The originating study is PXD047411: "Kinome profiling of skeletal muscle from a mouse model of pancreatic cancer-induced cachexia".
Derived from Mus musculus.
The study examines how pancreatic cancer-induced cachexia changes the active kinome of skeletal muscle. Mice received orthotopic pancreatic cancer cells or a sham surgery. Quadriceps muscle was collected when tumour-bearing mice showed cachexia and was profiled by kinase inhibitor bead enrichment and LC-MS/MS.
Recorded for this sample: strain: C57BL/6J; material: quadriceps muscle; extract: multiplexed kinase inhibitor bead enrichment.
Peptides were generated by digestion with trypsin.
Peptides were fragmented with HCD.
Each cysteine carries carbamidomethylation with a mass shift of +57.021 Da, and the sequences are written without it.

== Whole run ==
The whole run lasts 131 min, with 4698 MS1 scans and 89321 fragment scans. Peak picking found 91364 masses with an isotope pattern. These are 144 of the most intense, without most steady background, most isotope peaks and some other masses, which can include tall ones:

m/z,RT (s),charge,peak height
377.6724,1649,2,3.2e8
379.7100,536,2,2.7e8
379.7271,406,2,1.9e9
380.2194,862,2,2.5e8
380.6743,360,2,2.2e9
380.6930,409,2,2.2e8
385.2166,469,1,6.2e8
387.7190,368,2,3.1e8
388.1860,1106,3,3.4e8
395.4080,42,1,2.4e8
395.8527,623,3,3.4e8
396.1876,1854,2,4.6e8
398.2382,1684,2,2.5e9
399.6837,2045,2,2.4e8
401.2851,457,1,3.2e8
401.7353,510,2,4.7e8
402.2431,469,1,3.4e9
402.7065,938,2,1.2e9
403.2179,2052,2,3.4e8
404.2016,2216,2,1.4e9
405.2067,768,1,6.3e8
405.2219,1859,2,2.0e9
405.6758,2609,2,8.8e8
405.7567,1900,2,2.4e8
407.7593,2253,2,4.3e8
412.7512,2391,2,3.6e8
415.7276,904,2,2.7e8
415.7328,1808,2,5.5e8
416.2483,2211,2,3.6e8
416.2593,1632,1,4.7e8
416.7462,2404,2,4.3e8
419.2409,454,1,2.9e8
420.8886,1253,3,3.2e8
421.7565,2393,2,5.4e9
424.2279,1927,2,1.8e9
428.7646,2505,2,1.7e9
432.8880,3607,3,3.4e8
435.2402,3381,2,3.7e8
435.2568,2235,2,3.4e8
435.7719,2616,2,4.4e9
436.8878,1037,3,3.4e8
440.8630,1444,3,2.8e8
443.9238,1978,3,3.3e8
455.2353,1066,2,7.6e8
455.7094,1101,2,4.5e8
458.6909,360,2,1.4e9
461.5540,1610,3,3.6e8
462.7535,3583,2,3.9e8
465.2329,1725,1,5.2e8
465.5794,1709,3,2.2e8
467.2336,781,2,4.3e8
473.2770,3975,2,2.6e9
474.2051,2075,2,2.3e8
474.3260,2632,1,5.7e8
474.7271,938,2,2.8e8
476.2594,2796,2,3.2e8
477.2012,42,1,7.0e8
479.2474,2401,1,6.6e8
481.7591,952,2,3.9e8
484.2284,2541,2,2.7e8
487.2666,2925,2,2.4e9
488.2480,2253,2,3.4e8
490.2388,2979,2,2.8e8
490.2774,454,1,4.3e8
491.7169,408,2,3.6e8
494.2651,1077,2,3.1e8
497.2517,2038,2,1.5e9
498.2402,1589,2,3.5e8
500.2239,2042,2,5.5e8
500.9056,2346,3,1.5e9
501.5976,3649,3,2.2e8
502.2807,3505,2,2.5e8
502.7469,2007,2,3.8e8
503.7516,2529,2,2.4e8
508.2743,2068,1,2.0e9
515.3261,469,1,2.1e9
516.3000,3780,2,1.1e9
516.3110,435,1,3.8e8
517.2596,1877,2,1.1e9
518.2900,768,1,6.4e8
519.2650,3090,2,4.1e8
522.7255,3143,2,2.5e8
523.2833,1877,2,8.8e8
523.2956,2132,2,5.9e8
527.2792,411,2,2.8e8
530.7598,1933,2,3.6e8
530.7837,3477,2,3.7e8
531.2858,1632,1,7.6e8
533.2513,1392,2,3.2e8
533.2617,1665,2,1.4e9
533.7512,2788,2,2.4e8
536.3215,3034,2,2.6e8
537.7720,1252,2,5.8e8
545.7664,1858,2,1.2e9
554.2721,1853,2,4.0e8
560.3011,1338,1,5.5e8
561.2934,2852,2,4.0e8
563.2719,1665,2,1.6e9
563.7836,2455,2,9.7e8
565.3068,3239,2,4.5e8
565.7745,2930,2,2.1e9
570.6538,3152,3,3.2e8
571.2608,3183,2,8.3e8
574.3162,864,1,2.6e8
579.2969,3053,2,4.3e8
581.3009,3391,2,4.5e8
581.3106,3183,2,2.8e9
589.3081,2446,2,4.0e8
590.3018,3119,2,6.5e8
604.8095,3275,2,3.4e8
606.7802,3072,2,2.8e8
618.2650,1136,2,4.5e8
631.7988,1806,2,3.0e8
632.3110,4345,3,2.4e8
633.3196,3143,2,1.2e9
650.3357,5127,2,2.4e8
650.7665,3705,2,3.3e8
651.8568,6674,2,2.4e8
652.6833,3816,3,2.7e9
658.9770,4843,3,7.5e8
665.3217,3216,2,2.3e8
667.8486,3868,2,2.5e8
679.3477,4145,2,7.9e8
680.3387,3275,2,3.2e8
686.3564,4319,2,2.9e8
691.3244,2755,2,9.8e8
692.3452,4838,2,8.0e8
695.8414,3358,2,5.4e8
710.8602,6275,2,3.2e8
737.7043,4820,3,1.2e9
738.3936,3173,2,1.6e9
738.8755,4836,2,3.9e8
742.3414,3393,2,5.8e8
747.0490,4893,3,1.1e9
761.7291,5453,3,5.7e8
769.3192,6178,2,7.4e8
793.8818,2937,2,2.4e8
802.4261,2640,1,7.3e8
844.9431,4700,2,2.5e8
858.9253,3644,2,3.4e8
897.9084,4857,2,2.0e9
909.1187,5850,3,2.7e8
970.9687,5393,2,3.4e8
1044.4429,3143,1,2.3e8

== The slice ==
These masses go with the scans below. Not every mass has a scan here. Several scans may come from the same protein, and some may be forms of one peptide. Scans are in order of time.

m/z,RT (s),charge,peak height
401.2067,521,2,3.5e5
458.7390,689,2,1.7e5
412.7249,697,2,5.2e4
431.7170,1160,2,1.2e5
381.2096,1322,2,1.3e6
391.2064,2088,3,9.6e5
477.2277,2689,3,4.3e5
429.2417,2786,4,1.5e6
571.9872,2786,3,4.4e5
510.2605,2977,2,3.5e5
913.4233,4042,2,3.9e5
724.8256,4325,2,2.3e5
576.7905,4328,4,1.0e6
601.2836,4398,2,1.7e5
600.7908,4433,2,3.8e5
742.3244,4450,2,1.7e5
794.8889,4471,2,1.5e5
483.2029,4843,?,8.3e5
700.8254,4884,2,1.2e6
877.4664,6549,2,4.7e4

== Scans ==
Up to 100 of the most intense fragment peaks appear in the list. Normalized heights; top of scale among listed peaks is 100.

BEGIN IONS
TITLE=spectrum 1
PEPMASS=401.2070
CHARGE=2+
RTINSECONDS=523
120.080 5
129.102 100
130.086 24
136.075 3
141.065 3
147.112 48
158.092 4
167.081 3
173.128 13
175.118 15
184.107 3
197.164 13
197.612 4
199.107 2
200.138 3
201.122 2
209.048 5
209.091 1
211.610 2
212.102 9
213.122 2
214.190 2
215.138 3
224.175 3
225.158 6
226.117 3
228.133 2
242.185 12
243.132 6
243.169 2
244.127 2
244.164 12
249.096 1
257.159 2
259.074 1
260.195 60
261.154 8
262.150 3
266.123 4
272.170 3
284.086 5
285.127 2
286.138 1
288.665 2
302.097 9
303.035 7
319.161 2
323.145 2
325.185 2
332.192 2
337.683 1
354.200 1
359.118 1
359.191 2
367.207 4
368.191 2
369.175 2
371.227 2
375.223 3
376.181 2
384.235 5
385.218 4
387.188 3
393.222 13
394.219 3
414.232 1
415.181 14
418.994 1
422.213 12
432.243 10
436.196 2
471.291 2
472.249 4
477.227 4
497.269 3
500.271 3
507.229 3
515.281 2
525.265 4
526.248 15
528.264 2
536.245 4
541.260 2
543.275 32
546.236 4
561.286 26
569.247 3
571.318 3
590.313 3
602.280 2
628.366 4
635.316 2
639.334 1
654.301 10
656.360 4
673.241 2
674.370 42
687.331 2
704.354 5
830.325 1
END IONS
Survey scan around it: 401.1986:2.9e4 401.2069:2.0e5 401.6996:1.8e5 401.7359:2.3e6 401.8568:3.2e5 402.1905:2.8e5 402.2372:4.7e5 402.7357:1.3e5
Candidate peptides:
  PNITDNK, probability 0.99
Fragment annotation: 129.102 = y1-H2O, 130.086 = y1-NH3, 147.112 = y1, 184.107 = a2, 212.102 = b2, 244.127 = y2-NH3, 261.154 = y2, 325.185 = b3, 376.181 = y3, 477.227 = y4, 541.260 = b5, 590.313 = y5, 687.331 = y6-NH3, 704.354 = y6

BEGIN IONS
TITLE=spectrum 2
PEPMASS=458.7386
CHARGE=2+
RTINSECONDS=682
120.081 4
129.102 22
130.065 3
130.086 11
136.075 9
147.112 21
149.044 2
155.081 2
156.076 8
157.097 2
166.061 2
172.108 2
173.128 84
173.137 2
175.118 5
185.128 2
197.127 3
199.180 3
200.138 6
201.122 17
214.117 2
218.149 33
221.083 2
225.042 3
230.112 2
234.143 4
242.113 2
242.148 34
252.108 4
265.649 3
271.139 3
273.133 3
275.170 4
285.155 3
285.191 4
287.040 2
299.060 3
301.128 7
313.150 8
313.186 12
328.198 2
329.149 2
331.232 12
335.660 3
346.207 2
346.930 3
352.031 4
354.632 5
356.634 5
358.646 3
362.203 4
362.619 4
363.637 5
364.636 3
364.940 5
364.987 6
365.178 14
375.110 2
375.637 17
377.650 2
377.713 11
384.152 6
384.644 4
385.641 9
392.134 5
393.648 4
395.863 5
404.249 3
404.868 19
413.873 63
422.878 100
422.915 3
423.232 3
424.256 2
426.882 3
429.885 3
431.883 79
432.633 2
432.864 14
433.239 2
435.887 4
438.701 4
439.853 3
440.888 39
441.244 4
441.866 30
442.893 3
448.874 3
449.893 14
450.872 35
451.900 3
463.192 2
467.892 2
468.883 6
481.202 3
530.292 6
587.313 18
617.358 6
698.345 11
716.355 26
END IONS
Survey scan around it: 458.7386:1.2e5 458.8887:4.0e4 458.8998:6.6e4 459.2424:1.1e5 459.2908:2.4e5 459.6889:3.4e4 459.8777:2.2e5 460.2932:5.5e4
Candidate peptides:
  SIEGPSQAK, probability 0.99
Fragment annotation: 129.102 = y1-H2O, 130.086 = y1-NH3, 147.112 = y1, 173.128 = a2, 200.138 = y2-H2O, 201.122 = b2, 218.149 = y2, 242.113 = int. GPS, 265.649 = y5^2, 285.155 = y6-H2O^2, 313.150 = int. PSQ, 328.198 = y3-H2O, 346.207 = y3, 433.239 = y4, 530.292 = y5, 587.313 = y6, 698.345 = y7-H2O, 716.355 = y7

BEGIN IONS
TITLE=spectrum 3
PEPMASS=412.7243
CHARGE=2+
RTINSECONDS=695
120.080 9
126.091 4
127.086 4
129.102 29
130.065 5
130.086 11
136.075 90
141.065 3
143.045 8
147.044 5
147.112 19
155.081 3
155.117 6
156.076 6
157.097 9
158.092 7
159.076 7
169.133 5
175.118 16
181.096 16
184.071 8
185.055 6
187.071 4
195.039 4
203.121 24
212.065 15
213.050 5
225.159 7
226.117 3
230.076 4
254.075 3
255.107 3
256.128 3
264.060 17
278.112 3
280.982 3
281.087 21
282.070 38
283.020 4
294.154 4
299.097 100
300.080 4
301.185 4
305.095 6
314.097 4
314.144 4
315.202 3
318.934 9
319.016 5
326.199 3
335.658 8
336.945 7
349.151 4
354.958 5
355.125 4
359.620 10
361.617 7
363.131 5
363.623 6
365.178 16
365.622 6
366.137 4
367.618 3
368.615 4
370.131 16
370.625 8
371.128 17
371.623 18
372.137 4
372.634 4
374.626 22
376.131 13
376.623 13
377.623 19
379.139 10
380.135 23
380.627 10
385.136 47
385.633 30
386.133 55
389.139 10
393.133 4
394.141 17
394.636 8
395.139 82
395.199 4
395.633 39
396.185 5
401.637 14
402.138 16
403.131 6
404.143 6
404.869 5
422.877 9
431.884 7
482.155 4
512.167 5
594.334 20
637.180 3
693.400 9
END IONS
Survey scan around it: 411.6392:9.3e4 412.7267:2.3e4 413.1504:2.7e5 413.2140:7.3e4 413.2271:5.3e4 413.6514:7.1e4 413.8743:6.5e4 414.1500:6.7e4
Candidate peptides:
  MVGVHGPK, probability 0.35
Fragment annotation: 129.102 = y1-H2O, 130.086 = y1-NH3, 147.112 = y1, 203.121 = a2, 301.185 = y3, 594.334 = y6, 693.400 = y7

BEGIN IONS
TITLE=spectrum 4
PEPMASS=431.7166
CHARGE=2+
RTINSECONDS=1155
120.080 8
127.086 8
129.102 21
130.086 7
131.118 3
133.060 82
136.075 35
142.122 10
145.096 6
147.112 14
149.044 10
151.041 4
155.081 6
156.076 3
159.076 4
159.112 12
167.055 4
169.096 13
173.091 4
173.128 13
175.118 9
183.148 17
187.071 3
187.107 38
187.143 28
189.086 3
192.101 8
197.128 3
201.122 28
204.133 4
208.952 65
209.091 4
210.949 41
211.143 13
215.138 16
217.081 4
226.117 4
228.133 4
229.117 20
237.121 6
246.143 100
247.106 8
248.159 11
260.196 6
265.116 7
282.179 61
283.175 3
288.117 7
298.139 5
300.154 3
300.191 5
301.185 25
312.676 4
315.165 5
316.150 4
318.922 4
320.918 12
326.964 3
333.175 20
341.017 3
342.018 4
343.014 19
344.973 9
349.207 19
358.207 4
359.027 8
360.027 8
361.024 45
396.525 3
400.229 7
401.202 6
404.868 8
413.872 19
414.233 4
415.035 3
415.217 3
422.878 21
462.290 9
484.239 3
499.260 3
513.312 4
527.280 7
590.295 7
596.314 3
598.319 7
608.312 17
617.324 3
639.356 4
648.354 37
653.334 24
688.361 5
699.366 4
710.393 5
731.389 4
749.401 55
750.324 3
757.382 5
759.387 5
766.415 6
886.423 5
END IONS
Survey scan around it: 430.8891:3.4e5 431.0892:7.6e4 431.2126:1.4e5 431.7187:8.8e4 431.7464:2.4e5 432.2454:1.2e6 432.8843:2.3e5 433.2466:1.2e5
Candidate peptides:
  YTAPEPGK, probability 0.80
Fragment annotation: 129.102 = y1-H2O, 130.086 = y1-NH3, 136.075 = immonium Y, 147.112 = y1, 187.107 = y2-NH3, 204.133 = y2, 237.121 = a2, 247.106 = b2-H2O, 265.116 = b2, 283.175 = y3-H2O, 301.185 = y3, 527.280 = y5, 598.319 = y6, 699.366 = y7

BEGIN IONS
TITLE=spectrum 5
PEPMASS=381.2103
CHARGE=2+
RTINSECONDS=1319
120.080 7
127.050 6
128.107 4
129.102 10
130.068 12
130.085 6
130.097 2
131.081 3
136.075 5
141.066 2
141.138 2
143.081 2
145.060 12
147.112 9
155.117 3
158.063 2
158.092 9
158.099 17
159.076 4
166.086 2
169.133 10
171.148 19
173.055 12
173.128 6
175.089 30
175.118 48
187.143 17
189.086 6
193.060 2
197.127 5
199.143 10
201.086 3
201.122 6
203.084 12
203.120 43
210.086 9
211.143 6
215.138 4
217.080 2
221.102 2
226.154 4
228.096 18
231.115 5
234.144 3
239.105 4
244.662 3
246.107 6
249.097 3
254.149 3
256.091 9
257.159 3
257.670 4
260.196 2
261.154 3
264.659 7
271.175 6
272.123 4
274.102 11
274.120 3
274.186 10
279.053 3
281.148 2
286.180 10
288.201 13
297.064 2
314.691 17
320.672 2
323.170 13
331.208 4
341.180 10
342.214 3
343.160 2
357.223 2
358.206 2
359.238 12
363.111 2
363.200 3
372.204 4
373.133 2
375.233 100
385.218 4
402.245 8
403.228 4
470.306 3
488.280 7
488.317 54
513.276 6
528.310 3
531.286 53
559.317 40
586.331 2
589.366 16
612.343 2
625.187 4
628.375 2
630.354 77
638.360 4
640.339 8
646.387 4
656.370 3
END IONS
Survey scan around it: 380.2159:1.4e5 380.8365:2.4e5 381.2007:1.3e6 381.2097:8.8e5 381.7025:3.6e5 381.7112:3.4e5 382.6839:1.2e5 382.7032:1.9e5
Candidate peptides:
  DGTITVR, probability 0.99
Fragment annotation: 145.060 = a2, 158.092 = y1-NH3, 173.055 = b2, 175.118 = y1, 244.662 = y4^2, 246.107 = a3, 256.091 = b3-H2O, 257.159 = y2-NH3, 274.102 = b3, 274.186 = y2, 286.180 = y5-H2O^2, 314.691 = y6-H2O^2, 357.223 = y3-H2O, 358.206 = y3-NH3, 372.204 = precursor-H2O^2, 375.233 = y3, 470.306 = y4-H2O, 488.317 = y4, 589.366 = y5, 628.375 = y6-H2O, 646.387 = y6

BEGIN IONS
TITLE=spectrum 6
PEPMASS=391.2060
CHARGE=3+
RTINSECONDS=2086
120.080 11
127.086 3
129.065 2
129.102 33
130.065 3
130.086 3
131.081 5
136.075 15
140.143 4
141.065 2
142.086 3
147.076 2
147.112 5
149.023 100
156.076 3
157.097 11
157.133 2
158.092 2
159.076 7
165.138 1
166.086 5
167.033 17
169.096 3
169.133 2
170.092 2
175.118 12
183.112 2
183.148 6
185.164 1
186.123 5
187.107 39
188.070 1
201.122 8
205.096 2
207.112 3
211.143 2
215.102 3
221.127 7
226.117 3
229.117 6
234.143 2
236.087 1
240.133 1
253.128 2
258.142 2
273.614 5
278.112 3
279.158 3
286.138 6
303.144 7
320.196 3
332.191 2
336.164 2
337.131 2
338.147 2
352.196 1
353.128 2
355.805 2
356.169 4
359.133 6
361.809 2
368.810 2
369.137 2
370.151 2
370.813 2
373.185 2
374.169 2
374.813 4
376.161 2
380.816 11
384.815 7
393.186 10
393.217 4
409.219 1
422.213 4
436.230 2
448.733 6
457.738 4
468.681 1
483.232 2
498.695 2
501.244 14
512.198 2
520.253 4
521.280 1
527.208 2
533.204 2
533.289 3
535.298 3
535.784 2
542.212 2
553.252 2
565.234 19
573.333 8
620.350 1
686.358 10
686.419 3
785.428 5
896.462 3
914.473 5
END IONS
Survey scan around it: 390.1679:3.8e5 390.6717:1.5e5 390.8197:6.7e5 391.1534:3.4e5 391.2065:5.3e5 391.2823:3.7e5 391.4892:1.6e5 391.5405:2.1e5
Candidate peptides:
  TGVEVGKPTHF, probability 0.99
Fragment annotation: 120.080 = immonium F, 131.081 = a2, 141.065 = b2-H2O, 159.076 = b2, 166.086 = y1, 240.133 = b3-H2O, 258.142 = b3, 303.144 = y2, 393.217 = y7^2, 448.733 = y8-H2O^2, 457.738 = y8^2, 483.232 = y4-H2O, 501.244 = y4, 535.784 = y10^2, 686.358 = y6, 785.428 = y7, 896.462 = y8-H2O, 914.473 = y8

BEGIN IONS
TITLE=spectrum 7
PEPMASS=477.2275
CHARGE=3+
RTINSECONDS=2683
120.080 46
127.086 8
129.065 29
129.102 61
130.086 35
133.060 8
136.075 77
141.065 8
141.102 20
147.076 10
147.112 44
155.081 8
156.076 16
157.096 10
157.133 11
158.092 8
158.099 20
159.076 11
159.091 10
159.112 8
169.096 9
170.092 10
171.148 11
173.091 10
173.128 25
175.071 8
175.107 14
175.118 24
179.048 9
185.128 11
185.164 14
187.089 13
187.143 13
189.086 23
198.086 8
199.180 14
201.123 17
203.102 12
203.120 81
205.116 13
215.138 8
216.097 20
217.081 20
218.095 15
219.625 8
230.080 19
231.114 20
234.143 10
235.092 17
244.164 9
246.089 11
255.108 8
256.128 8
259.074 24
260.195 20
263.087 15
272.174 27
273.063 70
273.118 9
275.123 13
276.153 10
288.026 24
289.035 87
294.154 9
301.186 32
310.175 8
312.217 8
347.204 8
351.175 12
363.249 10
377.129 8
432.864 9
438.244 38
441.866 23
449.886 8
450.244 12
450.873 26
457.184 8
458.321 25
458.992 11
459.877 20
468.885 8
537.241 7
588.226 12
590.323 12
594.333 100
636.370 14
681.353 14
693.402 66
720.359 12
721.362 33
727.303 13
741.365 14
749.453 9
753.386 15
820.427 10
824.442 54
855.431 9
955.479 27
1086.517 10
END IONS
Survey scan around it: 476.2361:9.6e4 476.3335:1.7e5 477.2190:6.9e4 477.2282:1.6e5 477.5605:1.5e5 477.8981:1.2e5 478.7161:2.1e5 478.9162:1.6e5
Candidate peptides:
  AGTNMMMVGVHGPK, probability 0.99
Fragment annotation: 129.065 = b2, 129.102 = y1-H2O, 130.086 = y1-NH3, 147.112 = y1, 219.625 = y4^2, 244.164 = y2, 255.108 = int. GTN-H2O, 273.118 = int. GTN, 294.154 = int. GVH, 301.186 = y3, 347.204 = y7^2, 351.175 = int. GVHG, 377.129 = int. NMM, 438.244 = y4, 457.184 = b5-H2O, 588.226 = b6-H2O, 594.333 = y6, 693.402 = y7, 824.442 = y8, 955.479 = y9, 1086.517 = y10

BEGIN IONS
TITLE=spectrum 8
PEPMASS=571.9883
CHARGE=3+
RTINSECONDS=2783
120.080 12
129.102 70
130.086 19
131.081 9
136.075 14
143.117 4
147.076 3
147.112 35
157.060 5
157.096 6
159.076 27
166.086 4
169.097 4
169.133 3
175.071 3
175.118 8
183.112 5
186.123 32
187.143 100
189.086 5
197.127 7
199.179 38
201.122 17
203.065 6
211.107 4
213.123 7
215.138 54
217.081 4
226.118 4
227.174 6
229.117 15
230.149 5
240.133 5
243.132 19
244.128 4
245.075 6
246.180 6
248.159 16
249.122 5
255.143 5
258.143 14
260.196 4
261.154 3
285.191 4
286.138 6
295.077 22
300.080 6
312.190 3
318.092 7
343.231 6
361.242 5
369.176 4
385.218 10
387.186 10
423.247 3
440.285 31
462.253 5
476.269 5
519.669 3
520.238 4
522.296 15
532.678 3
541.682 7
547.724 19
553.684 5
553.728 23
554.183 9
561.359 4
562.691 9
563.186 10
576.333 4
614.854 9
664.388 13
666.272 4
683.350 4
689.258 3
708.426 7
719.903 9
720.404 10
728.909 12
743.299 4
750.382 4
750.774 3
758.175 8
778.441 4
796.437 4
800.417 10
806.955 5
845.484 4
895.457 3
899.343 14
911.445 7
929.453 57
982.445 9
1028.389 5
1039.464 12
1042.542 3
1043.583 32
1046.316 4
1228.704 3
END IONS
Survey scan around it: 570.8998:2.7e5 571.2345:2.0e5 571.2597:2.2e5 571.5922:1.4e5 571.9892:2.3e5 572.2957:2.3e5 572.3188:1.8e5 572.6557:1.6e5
Compared with scan 6, this peptide measures about 542.35 Da heavier. Shared peaks include that scan's b2 and b3. Moved by the same mass, divided by the ion's charge: that scan's y1 to 708.426 (y6 here), y2 to 845.484 (y7 here), y4 to 1043.583 (y9 here), y6 to 1228.704 (y11 here), y7^2 to 664.388 (y12^2 here).
Candidate peptides:
  TGVEVGKPTHFTVLTK, probability 0.99
Fragment annotation: 120.080 = immonium F, 129.102 = y1-H2O, 130.086 = y1-NH3, 131.081 = a2, 147.112 = y1, 159.076 = b2, 230.149 = a3, 240.133 = b3-H2O, 248.159 = y2, 258.143 = b3, 285.191 = int. VGK, 286.138 = int. GVE, 343.231 = y3-H2O, 361.242 = y3, 369.176 = b4-H2O, 387.186 = b4, 423.247 = y7^2, 522.296 = y9^2, 561.359 = y5, 614.854 = y11^2, 664.388 = y12^2, 683.350 = int. PTHFTV, 708.426 = y6, 719.903 = y13-H2O^2, 720.404 = y13-H2O^2 isotope, 728.909 = y13^2, 778.441 = y14^2, 806.955 = y15^2, 845.484 = y7, 1043.583 = y9, 1228.704 = y11

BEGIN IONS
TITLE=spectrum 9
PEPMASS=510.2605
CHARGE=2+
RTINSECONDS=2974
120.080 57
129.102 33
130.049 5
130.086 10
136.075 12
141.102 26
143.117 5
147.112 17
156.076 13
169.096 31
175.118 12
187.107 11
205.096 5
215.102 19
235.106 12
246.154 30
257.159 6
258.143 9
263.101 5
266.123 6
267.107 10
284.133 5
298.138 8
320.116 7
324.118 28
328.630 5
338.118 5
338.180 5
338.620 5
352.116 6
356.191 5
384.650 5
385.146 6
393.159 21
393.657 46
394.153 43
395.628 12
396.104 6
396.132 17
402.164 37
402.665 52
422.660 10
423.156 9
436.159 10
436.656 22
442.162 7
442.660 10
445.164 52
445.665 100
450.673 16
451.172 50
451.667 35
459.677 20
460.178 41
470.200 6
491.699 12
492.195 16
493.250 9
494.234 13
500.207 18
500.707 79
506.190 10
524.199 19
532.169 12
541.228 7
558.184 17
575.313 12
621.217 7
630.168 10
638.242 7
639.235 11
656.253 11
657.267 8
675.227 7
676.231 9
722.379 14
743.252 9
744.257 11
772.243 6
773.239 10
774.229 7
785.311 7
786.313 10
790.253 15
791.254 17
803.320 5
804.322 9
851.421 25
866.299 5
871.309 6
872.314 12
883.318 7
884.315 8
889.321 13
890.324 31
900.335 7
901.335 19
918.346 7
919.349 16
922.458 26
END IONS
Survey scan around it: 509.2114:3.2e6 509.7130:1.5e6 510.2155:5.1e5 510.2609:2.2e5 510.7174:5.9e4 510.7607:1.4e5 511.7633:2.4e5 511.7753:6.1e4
Candidate peptides:
  PAEFTIDAR, probability 0.85
Fragment annotation: 120.080 = immonium F, 141.102 = a2, 169.096 = b2, 175.118 = y1, 246.154 = y2, 298.138 = b3, 575.313 = y5, 722.379 = y6, 851.421 = y7, 922.458 = y8

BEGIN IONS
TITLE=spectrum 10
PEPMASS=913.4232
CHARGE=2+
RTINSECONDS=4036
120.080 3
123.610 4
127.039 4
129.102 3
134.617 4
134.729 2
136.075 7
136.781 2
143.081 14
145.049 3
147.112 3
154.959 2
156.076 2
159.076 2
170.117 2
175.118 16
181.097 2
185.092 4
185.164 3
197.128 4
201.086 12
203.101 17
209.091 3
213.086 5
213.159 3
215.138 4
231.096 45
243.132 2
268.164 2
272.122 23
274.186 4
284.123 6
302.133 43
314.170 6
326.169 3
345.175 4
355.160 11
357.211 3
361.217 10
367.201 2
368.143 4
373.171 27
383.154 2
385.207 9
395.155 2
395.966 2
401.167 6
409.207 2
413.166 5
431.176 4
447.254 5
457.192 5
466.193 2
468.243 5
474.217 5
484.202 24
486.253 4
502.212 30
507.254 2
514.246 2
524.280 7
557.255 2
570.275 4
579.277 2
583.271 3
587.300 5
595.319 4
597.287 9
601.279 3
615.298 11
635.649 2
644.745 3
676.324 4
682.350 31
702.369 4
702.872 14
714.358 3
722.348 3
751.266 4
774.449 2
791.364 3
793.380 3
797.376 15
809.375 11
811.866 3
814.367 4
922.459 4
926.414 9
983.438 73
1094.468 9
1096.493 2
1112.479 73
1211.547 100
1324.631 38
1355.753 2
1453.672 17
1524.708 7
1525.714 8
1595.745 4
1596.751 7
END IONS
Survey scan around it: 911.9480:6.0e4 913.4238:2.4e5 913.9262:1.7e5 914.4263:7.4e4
Candidate peptides:
  TEAAEIVEGEDSAYSVR, probability 0.99
Fragment annotation: 136.075 = immonium Y, 143.081 = int. AA, 159.076 = int. SA, 175.118 = y1, 185.164 = int. IV-CO, 201.086 = int. EA, 203.101 = a2, 213.086 = b2-H2O, 213.159 = int. IV, 215.138 = int. EI-CO, 231.096 = b2, 243.132 = int. EI, 272.122 = int. EAA, 274.186 = y2, 284.123 = b3-H2O, 302.133 = b3, 314.170 = int. AEI, 345.175 = a4, 355.160 = b4-H2O, 361.217 = y3, 373.171 = b4, 385.207 = int. AAEI, 401.167 = int. EAAE, 474.217 = a5, 484.202 = b5-H2O, 502.212 = b5, 507.254 = y4-NH3, 524.280 = y4, 587.300 = a6, 595.319 = y5, 597.287 = b6-H2O, 615.298 = b6, 682.350 = y6, 714.358 = b7, 797.376 = y7, 926.414 = y8, 983.438 = y9, 1094.468 = y10-H2O, 1112.479 = y10, 1211.547 = y11, 1324.631 = y12, 1453.672 = y13, 1524.708 = y14, 1525.714 = y14 isotope, 1595.745 = y15, 1596.751 = y15 isotope

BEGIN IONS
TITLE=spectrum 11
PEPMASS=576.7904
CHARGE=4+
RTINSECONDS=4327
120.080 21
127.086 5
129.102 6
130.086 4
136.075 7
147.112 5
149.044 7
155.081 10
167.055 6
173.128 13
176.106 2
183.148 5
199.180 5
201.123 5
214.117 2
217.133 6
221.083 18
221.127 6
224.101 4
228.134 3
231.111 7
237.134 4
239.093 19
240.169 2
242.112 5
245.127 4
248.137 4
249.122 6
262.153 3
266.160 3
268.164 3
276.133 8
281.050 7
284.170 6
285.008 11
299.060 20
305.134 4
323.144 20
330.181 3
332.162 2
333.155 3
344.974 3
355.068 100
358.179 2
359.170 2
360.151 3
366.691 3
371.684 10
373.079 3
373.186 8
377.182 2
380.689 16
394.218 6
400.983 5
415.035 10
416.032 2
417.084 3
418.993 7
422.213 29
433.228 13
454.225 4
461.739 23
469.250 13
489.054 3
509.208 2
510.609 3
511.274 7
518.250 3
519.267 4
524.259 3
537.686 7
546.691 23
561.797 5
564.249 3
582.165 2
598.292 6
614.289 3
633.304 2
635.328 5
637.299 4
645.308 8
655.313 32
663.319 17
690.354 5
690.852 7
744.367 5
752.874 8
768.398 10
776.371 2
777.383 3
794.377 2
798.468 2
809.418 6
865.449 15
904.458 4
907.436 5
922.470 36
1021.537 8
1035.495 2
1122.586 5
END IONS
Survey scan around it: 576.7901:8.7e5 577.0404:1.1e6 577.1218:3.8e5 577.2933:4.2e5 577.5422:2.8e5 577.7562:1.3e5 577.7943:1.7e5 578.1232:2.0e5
Candidate peptides:
  GQHVPGSPFQFTVGPLGEGGAHK, probability 0.99
Fragment annotation: 120.080 = immonium F, 127.086 = int. PG-CO, 129.102 = y1-H2O, 130.086 = y1-NH3, 147.112 = y1, 155.081 = int. PG, 173.128 = int. TV-CO, 201.123 = int. TV, 217.133 = int. PF-CO, 221.127 = int. FT-CO, 224.101 = int. PGS-H2O, 231.111 = int. FT-H2O, 237.134 = int. HV, 242.112 = int. PGS, 245.127 = int. PF, 248.137 = int. FQ-CO, 249.122 = int. FT, 266.160 = y2-H2O, 268.164 = int. GPL, 276.133 = int. FQ, 284.170 = y2, 305.134 = b3-H2O, 323.144 = b3, 332.162 = b7^2, 359.170 = int. QFT-H2O, 371.684 = b8-H2O^2, 373.186 = int. PFQ, 377.182 = int. QFT, 380.689 = b8^2, 394.218 = y4-H2O, 422.213 = b4, 433.228 = y9^2, 454.225 = b9^2, 461.739 = y10^2, 469.250 = y5, 511.274 = y11^2, 518.250 = b10^2, 519.267 = b5, 561.797 = y12^2, 598.292 = y6, 614.289 = int. PGSPFQ, 633.304 = b12-H2O^2, 635.328 = y13^2, 637.299 = y7-H2O, 645.308 = b7-H2O, 655.313 = y7, 663.319 = b7, 690.354 = y14-H2O^2, 690.852 = y14-NH3^2, 768.398 = y8, 865.449 = y9, 904.458 = y10-H2O, 907.436 = b9, 922.470 = y10, 1021.537 = y11, 1035.495 = b10, 1122.586 = y12

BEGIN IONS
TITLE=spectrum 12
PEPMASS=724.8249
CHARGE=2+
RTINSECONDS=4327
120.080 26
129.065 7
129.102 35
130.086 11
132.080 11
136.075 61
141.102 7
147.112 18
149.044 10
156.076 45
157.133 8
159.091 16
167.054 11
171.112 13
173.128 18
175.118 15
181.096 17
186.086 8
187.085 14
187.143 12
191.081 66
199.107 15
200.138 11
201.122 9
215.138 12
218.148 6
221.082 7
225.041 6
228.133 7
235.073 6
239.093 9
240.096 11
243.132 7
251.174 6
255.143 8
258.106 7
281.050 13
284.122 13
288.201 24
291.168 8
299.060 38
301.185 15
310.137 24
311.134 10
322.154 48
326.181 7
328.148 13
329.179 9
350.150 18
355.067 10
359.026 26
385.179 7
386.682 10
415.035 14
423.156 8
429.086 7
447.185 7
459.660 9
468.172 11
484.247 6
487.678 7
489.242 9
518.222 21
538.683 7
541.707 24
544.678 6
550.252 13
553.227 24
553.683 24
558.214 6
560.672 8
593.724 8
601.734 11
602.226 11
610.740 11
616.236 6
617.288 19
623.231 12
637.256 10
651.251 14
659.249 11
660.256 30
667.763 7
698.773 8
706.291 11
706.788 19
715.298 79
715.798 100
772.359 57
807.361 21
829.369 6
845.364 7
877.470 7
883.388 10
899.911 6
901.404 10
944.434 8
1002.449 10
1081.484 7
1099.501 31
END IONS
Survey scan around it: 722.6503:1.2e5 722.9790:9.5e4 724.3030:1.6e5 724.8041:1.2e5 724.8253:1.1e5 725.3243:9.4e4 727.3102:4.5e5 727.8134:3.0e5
Candidate peptides:
  YWPTEPGEYAVH, probability 0.99
Fragment annotation: 136.075 = immonium Y, 156.076 = y1, 159.091 = immonium W, 255.143 = y2, 284.122 = int. EPG, 310.137 = int. PTE-H2O, 322.154 = a2, 326.181 = y3, 328.148 = int. PTE, 350.150 = b2, 386.682 = y7^2, 447.185 = int. PGEY, 489.242 = y4, 518.222 = int. PGEYA, 550.252 = y10^2, 617.288 = int. PGEYAV, 772.359 = y7, 883.388 = y8-H2O, 901.404 = y8, 1002.449 = y9, 1081.484 = y10-H2O, 1099.501 = y10

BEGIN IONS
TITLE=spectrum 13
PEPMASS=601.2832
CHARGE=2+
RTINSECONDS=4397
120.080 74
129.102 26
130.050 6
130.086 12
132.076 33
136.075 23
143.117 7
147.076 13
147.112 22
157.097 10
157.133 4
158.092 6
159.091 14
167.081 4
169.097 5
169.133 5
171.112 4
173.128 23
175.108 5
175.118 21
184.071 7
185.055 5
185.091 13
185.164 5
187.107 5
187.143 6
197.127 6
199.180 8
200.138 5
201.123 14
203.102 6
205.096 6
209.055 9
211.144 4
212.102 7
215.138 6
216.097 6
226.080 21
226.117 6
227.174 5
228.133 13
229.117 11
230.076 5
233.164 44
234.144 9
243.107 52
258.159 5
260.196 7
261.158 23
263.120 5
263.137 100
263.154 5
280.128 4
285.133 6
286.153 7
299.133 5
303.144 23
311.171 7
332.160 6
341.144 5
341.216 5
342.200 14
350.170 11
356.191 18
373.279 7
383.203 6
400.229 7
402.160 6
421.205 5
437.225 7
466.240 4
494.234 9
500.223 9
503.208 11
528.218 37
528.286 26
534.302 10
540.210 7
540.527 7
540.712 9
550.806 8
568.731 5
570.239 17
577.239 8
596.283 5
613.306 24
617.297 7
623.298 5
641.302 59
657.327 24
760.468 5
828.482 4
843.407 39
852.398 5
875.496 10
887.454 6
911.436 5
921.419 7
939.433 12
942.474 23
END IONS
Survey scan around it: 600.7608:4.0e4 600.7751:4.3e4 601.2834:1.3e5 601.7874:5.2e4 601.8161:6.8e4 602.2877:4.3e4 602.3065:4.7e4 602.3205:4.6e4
Candidate peptides:
  FGGEHIPNSPF, probability 0.98
Fragment annotation: 120.080 = immonium F, 205.096 = b2, 263.137 = y2, 299.133 = int. PNS, 332.160 = y3-H2O, 350.170 = y3, 500.223 = a5, 528.218 = b5, 613.306 = a6, 641.302 = b6, 657.327 = y6-NH3, 852.398 = b8, 911.436 = a9, 921.419 = b9-H2O, 939.433 = b9

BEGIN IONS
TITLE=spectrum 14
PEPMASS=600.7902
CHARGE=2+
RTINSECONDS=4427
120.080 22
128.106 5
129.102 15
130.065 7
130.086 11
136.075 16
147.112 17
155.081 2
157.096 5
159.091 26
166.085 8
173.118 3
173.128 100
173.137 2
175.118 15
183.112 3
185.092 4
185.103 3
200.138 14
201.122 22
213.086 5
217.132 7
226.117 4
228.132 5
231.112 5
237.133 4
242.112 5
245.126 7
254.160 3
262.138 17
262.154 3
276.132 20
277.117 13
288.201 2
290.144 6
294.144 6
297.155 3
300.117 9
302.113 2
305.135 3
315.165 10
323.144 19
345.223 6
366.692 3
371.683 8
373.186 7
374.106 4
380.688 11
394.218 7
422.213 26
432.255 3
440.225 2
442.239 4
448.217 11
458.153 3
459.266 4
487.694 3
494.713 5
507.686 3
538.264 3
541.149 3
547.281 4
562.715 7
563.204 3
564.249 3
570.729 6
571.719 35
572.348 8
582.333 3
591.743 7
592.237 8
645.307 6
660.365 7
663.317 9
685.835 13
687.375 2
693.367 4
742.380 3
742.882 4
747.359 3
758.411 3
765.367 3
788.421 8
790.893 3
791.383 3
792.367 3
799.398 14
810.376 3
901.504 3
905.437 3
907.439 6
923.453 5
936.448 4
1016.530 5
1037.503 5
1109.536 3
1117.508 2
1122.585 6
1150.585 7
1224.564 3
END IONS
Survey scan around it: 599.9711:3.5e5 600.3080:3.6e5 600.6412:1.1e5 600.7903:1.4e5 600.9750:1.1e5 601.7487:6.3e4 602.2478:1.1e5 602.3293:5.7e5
Relative to scan 11, this peptide measures about 1103.57 Da lighter. The peaks in common include scan 11's b3, b4, b7, b8^2 and b9.
Candidate peptides:
  GQHVPGSPFQF, probability 0.99
Fragment annotation: 120.080 = immonium F, 166.085 = y1, 276.132 = y2-H2O, 277.117 = y2-NH3, 294.144 = y2, 305.135 = b3-H2O, 323.144 = b3, 371.683 = b8-H2O^2, 380.688 = b8^2, 394.218 = a4, 422.213 = b4, 538.264 = y4, 645.307 = b7-H2O, 663.317 = b7, 907.439 = b9

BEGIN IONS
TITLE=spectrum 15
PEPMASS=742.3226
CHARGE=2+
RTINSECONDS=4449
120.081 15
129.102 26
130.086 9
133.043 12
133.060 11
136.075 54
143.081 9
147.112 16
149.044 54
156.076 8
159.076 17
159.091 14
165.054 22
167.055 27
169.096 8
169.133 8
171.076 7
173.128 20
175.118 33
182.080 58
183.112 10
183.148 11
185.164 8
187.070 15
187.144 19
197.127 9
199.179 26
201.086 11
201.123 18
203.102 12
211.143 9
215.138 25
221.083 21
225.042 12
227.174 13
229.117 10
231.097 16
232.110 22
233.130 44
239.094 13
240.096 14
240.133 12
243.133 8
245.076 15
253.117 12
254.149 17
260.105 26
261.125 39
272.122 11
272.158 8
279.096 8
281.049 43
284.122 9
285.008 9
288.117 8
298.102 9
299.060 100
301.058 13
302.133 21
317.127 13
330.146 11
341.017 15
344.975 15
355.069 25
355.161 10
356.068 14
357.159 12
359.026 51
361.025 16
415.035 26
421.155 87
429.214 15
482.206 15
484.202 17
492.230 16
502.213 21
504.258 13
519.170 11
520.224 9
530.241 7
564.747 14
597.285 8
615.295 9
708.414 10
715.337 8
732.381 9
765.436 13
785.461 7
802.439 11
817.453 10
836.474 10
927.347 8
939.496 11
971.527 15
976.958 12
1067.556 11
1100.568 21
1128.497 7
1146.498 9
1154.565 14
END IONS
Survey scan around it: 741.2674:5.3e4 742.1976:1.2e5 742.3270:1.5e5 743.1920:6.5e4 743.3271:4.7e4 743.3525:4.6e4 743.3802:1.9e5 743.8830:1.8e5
Against scan 10, the neutral mass is about 342.20 Da lighter. The peaks in common include that scan's b2, b3, b5 and b6. Shifted by that mass: scan 10's y4 to 182.080 (y1 here), y5 to 253.117 (y2 here).
Candidate peptides:
  TEAAEIVEGEDSAY, probability 0.90
Fragment annotation: 136.075 = immonium Y, 182.080 = y1, 203.102 = a2, 231.097 = b2, 253.117 = y2, 284.122 = b3-H2O, 302.133 = b3, 355.161 = b4-H2O, 484.202 = b5-H2O, 502.213 = b5, 597.285 = b6-H2O, 615.295 = b6

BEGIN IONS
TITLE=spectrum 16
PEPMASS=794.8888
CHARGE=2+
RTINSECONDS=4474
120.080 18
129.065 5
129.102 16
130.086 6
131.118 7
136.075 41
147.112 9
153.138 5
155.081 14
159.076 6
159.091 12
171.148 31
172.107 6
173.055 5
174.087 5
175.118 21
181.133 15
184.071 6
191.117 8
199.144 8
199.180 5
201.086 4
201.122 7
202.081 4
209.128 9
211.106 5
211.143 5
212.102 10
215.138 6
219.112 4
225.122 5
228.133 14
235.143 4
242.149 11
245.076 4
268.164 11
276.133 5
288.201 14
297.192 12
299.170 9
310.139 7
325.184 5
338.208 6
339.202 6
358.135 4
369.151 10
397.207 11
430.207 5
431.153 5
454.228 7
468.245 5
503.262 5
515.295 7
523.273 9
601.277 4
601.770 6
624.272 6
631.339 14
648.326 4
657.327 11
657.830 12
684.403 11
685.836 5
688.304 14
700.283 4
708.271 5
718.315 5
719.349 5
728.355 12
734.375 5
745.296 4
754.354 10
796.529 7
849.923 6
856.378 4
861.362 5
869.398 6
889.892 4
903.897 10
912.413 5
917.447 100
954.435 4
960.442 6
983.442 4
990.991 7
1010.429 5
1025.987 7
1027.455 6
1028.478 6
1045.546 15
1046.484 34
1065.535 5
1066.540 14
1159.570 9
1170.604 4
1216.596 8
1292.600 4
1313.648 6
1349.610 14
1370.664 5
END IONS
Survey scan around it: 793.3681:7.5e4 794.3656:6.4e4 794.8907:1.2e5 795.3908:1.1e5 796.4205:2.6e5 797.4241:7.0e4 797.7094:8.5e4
Candidate peptides:
  AFGPGLEPTGCIVDR, probability 0.99
Fragment annotation: 120.080 = immonium F, 175.118 = y1, 191.117 = a2, 212.102 = int. GPG, 219.112 = b2, 268.164 = int. PGL, 276.133 = b3, 325.184 = int. GPGL, 397.207 = int. PGLE, 430.207 = b5, 648.326 = y12-H2O^2, 657.327 = y12^2, 657.830 = y12^2 isotope, 685.836 = y13^2, 719.349 = y6, 917.447 = y8, 1028.478 = y9-H2O, 1046.484 = y9, 1159.570 = y10, 1216.596 = y11, 1313.648 = y12, 1370.664 = y13

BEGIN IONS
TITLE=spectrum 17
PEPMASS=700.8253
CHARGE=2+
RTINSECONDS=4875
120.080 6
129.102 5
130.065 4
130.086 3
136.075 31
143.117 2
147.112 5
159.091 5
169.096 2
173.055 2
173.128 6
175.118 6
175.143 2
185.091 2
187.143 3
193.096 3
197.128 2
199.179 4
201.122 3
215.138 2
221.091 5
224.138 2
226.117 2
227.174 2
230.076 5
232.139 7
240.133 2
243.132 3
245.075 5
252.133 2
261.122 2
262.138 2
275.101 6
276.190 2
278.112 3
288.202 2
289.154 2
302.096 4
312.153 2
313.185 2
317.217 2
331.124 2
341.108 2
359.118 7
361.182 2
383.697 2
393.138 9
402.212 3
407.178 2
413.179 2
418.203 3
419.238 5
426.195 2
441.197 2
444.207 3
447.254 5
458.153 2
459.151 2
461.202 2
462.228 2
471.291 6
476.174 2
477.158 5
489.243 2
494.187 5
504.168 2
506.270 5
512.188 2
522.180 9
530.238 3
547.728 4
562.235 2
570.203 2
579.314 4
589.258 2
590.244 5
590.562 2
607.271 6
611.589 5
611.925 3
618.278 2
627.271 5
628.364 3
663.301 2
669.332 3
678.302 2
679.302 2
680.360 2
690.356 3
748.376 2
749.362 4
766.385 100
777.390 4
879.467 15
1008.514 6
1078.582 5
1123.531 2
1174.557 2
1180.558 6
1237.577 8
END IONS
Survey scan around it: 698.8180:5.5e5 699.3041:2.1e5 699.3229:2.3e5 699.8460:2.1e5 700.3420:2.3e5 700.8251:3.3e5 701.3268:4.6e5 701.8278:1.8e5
Candidate peptides:
  YGGDEIPYSPFR, probability 0.99
Fragment annotation: 120.080 = immonium F, 136.075 = immonium Y, 173.055 = int. GD, 175.118 = y1, 185.091 = int. SP, 193.096 = a2, 215.138 = int. EI-CO, 221.091 = b2, 230.076 = int. GGD, 243.132 = int. EI, 245.075 = int. DE, 261.122 = int. PY, 278.112 = b3, 302.096 = int. GDE, 359.118 = int. GGDE, 383.697 = y6^2, 393.138 = b4, 402.212 = y3-NH3, 419.238 = y3, 489.243 = y4-NH3, 494.187 = a5, 504.168 = b5-H2O, 506.270 = y4, 522.180 = b5, 669.332 = y5, 748.376 = y6-H2O, 749.362 = y6-NH3, 766.385 = y6, 879.467 = y7, 1008.514 = y8, 1123.531 = y9, 1180.558 = y10, 1237.577 = y11

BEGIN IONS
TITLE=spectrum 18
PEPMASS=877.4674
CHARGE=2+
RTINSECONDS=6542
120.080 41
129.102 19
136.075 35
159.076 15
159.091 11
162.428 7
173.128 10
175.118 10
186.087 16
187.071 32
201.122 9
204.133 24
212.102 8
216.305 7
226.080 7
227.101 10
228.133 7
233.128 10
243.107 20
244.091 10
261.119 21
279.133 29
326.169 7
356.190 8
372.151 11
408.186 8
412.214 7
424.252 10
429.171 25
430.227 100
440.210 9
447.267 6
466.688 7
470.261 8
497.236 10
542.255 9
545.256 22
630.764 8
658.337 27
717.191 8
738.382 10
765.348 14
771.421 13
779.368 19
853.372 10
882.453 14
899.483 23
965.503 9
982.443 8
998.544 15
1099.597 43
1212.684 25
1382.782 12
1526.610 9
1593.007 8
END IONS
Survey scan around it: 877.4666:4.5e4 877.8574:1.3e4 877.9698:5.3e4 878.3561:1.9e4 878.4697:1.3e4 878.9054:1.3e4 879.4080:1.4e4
Candidate peptides:
  DAGQGLLTVQILDPEGK, probability 0.99
Fragment annotation: 129.102 = y1-H2O, 159.076 = a2, 173.128 = int. TV-CO, 186.087 = int. GQ, 187.071 = b2, 201.122 = int. TV, 204.133 = y2, 226.080 = b3-H2O, 227.101 = int. PE, 228.133 = int. VQ, 243.107 = int. GQG, 244.091 = b3, 326.169 = int. LDP, 356.190 = int. GQGL, 372.151 = b4, 412.214 = y4-H2O, 429.171 = b5, 430.227 = y4, 470.261 = int. QILD, 542.255 = b6, 545.256 = y5, 658.337 = y6, 738.382 = b8-H2O, 771.421 = y7, 882.453 = y8-NH3, 899.483 = y8, 965.503 = b10-H2O, 998.544 = y9, 1099.597 = y10, 1212.684 = y11, 1382.782 = y13

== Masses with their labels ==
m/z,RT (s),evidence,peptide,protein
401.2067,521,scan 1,PNITDNK,Flnc
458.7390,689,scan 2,SIEGPSQAK,Flnc
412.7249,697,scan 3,MVGVHGPK (only a guess),"Flnc, if the peptide is right"
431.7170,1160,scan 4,YTAPEPGK (uncertain),"Flnc, if the peptide is right"
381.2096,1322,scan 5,DGTITVR,Flnc
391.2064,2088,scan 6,TGVEVGKPTHF,Flnc
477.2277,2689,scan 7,AGTNMMMVGVHGPK,Flnc
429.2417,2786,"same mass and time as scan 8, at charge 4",TGVEVGKPTHFTVLTK,Flnc
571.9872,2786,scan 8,TGVEVGKPTHFTVLTK,Flnc
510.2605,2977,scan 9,PAEFTIDAR,Flnc
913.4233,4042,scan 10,TEAAEIVEGEDSAYSVR,Flnc
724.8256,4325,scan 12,YWPTEPGEYAVH,Flnc
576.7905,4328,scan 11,GQHVPGSPFQFTVGPLGEGGAHK,Flnc (or a close relative)
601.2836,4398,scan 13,FGGEHIPNSPF,Flnc
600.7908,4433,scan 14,GQHVPGSPFQF,Flnc (or a close relative)
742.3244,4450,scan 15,TEAAEIVEGEDSAY,Flnc
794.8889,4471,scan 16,AFGPGLEPTGCIVDR,Flnc
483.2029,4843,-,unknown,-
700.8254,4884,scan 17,YGGDEIPYSPFR,Flnc
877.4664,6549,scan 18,DAGQGLLTVQILDPEGK,Flnc

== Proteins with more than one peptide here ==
- Scans 1, 2, 5, 6, 7, 8, 9, 10, 11, 12, 13, 14, 15, 16, 17 and 18: 16 peptides of Filamin-C (Flnc, Q8VHX6). These scans cover residues 608-616, 631-642, 673-696, 881-896, 1569-1585, 1617-1628, 1721-1731, 1813-1826, 2262-2278, 2295-2317 and 2664-2677 of its 2726 residues. 2 of the peptides could also come from a close relative. Scans 3 and 4 may belong here too.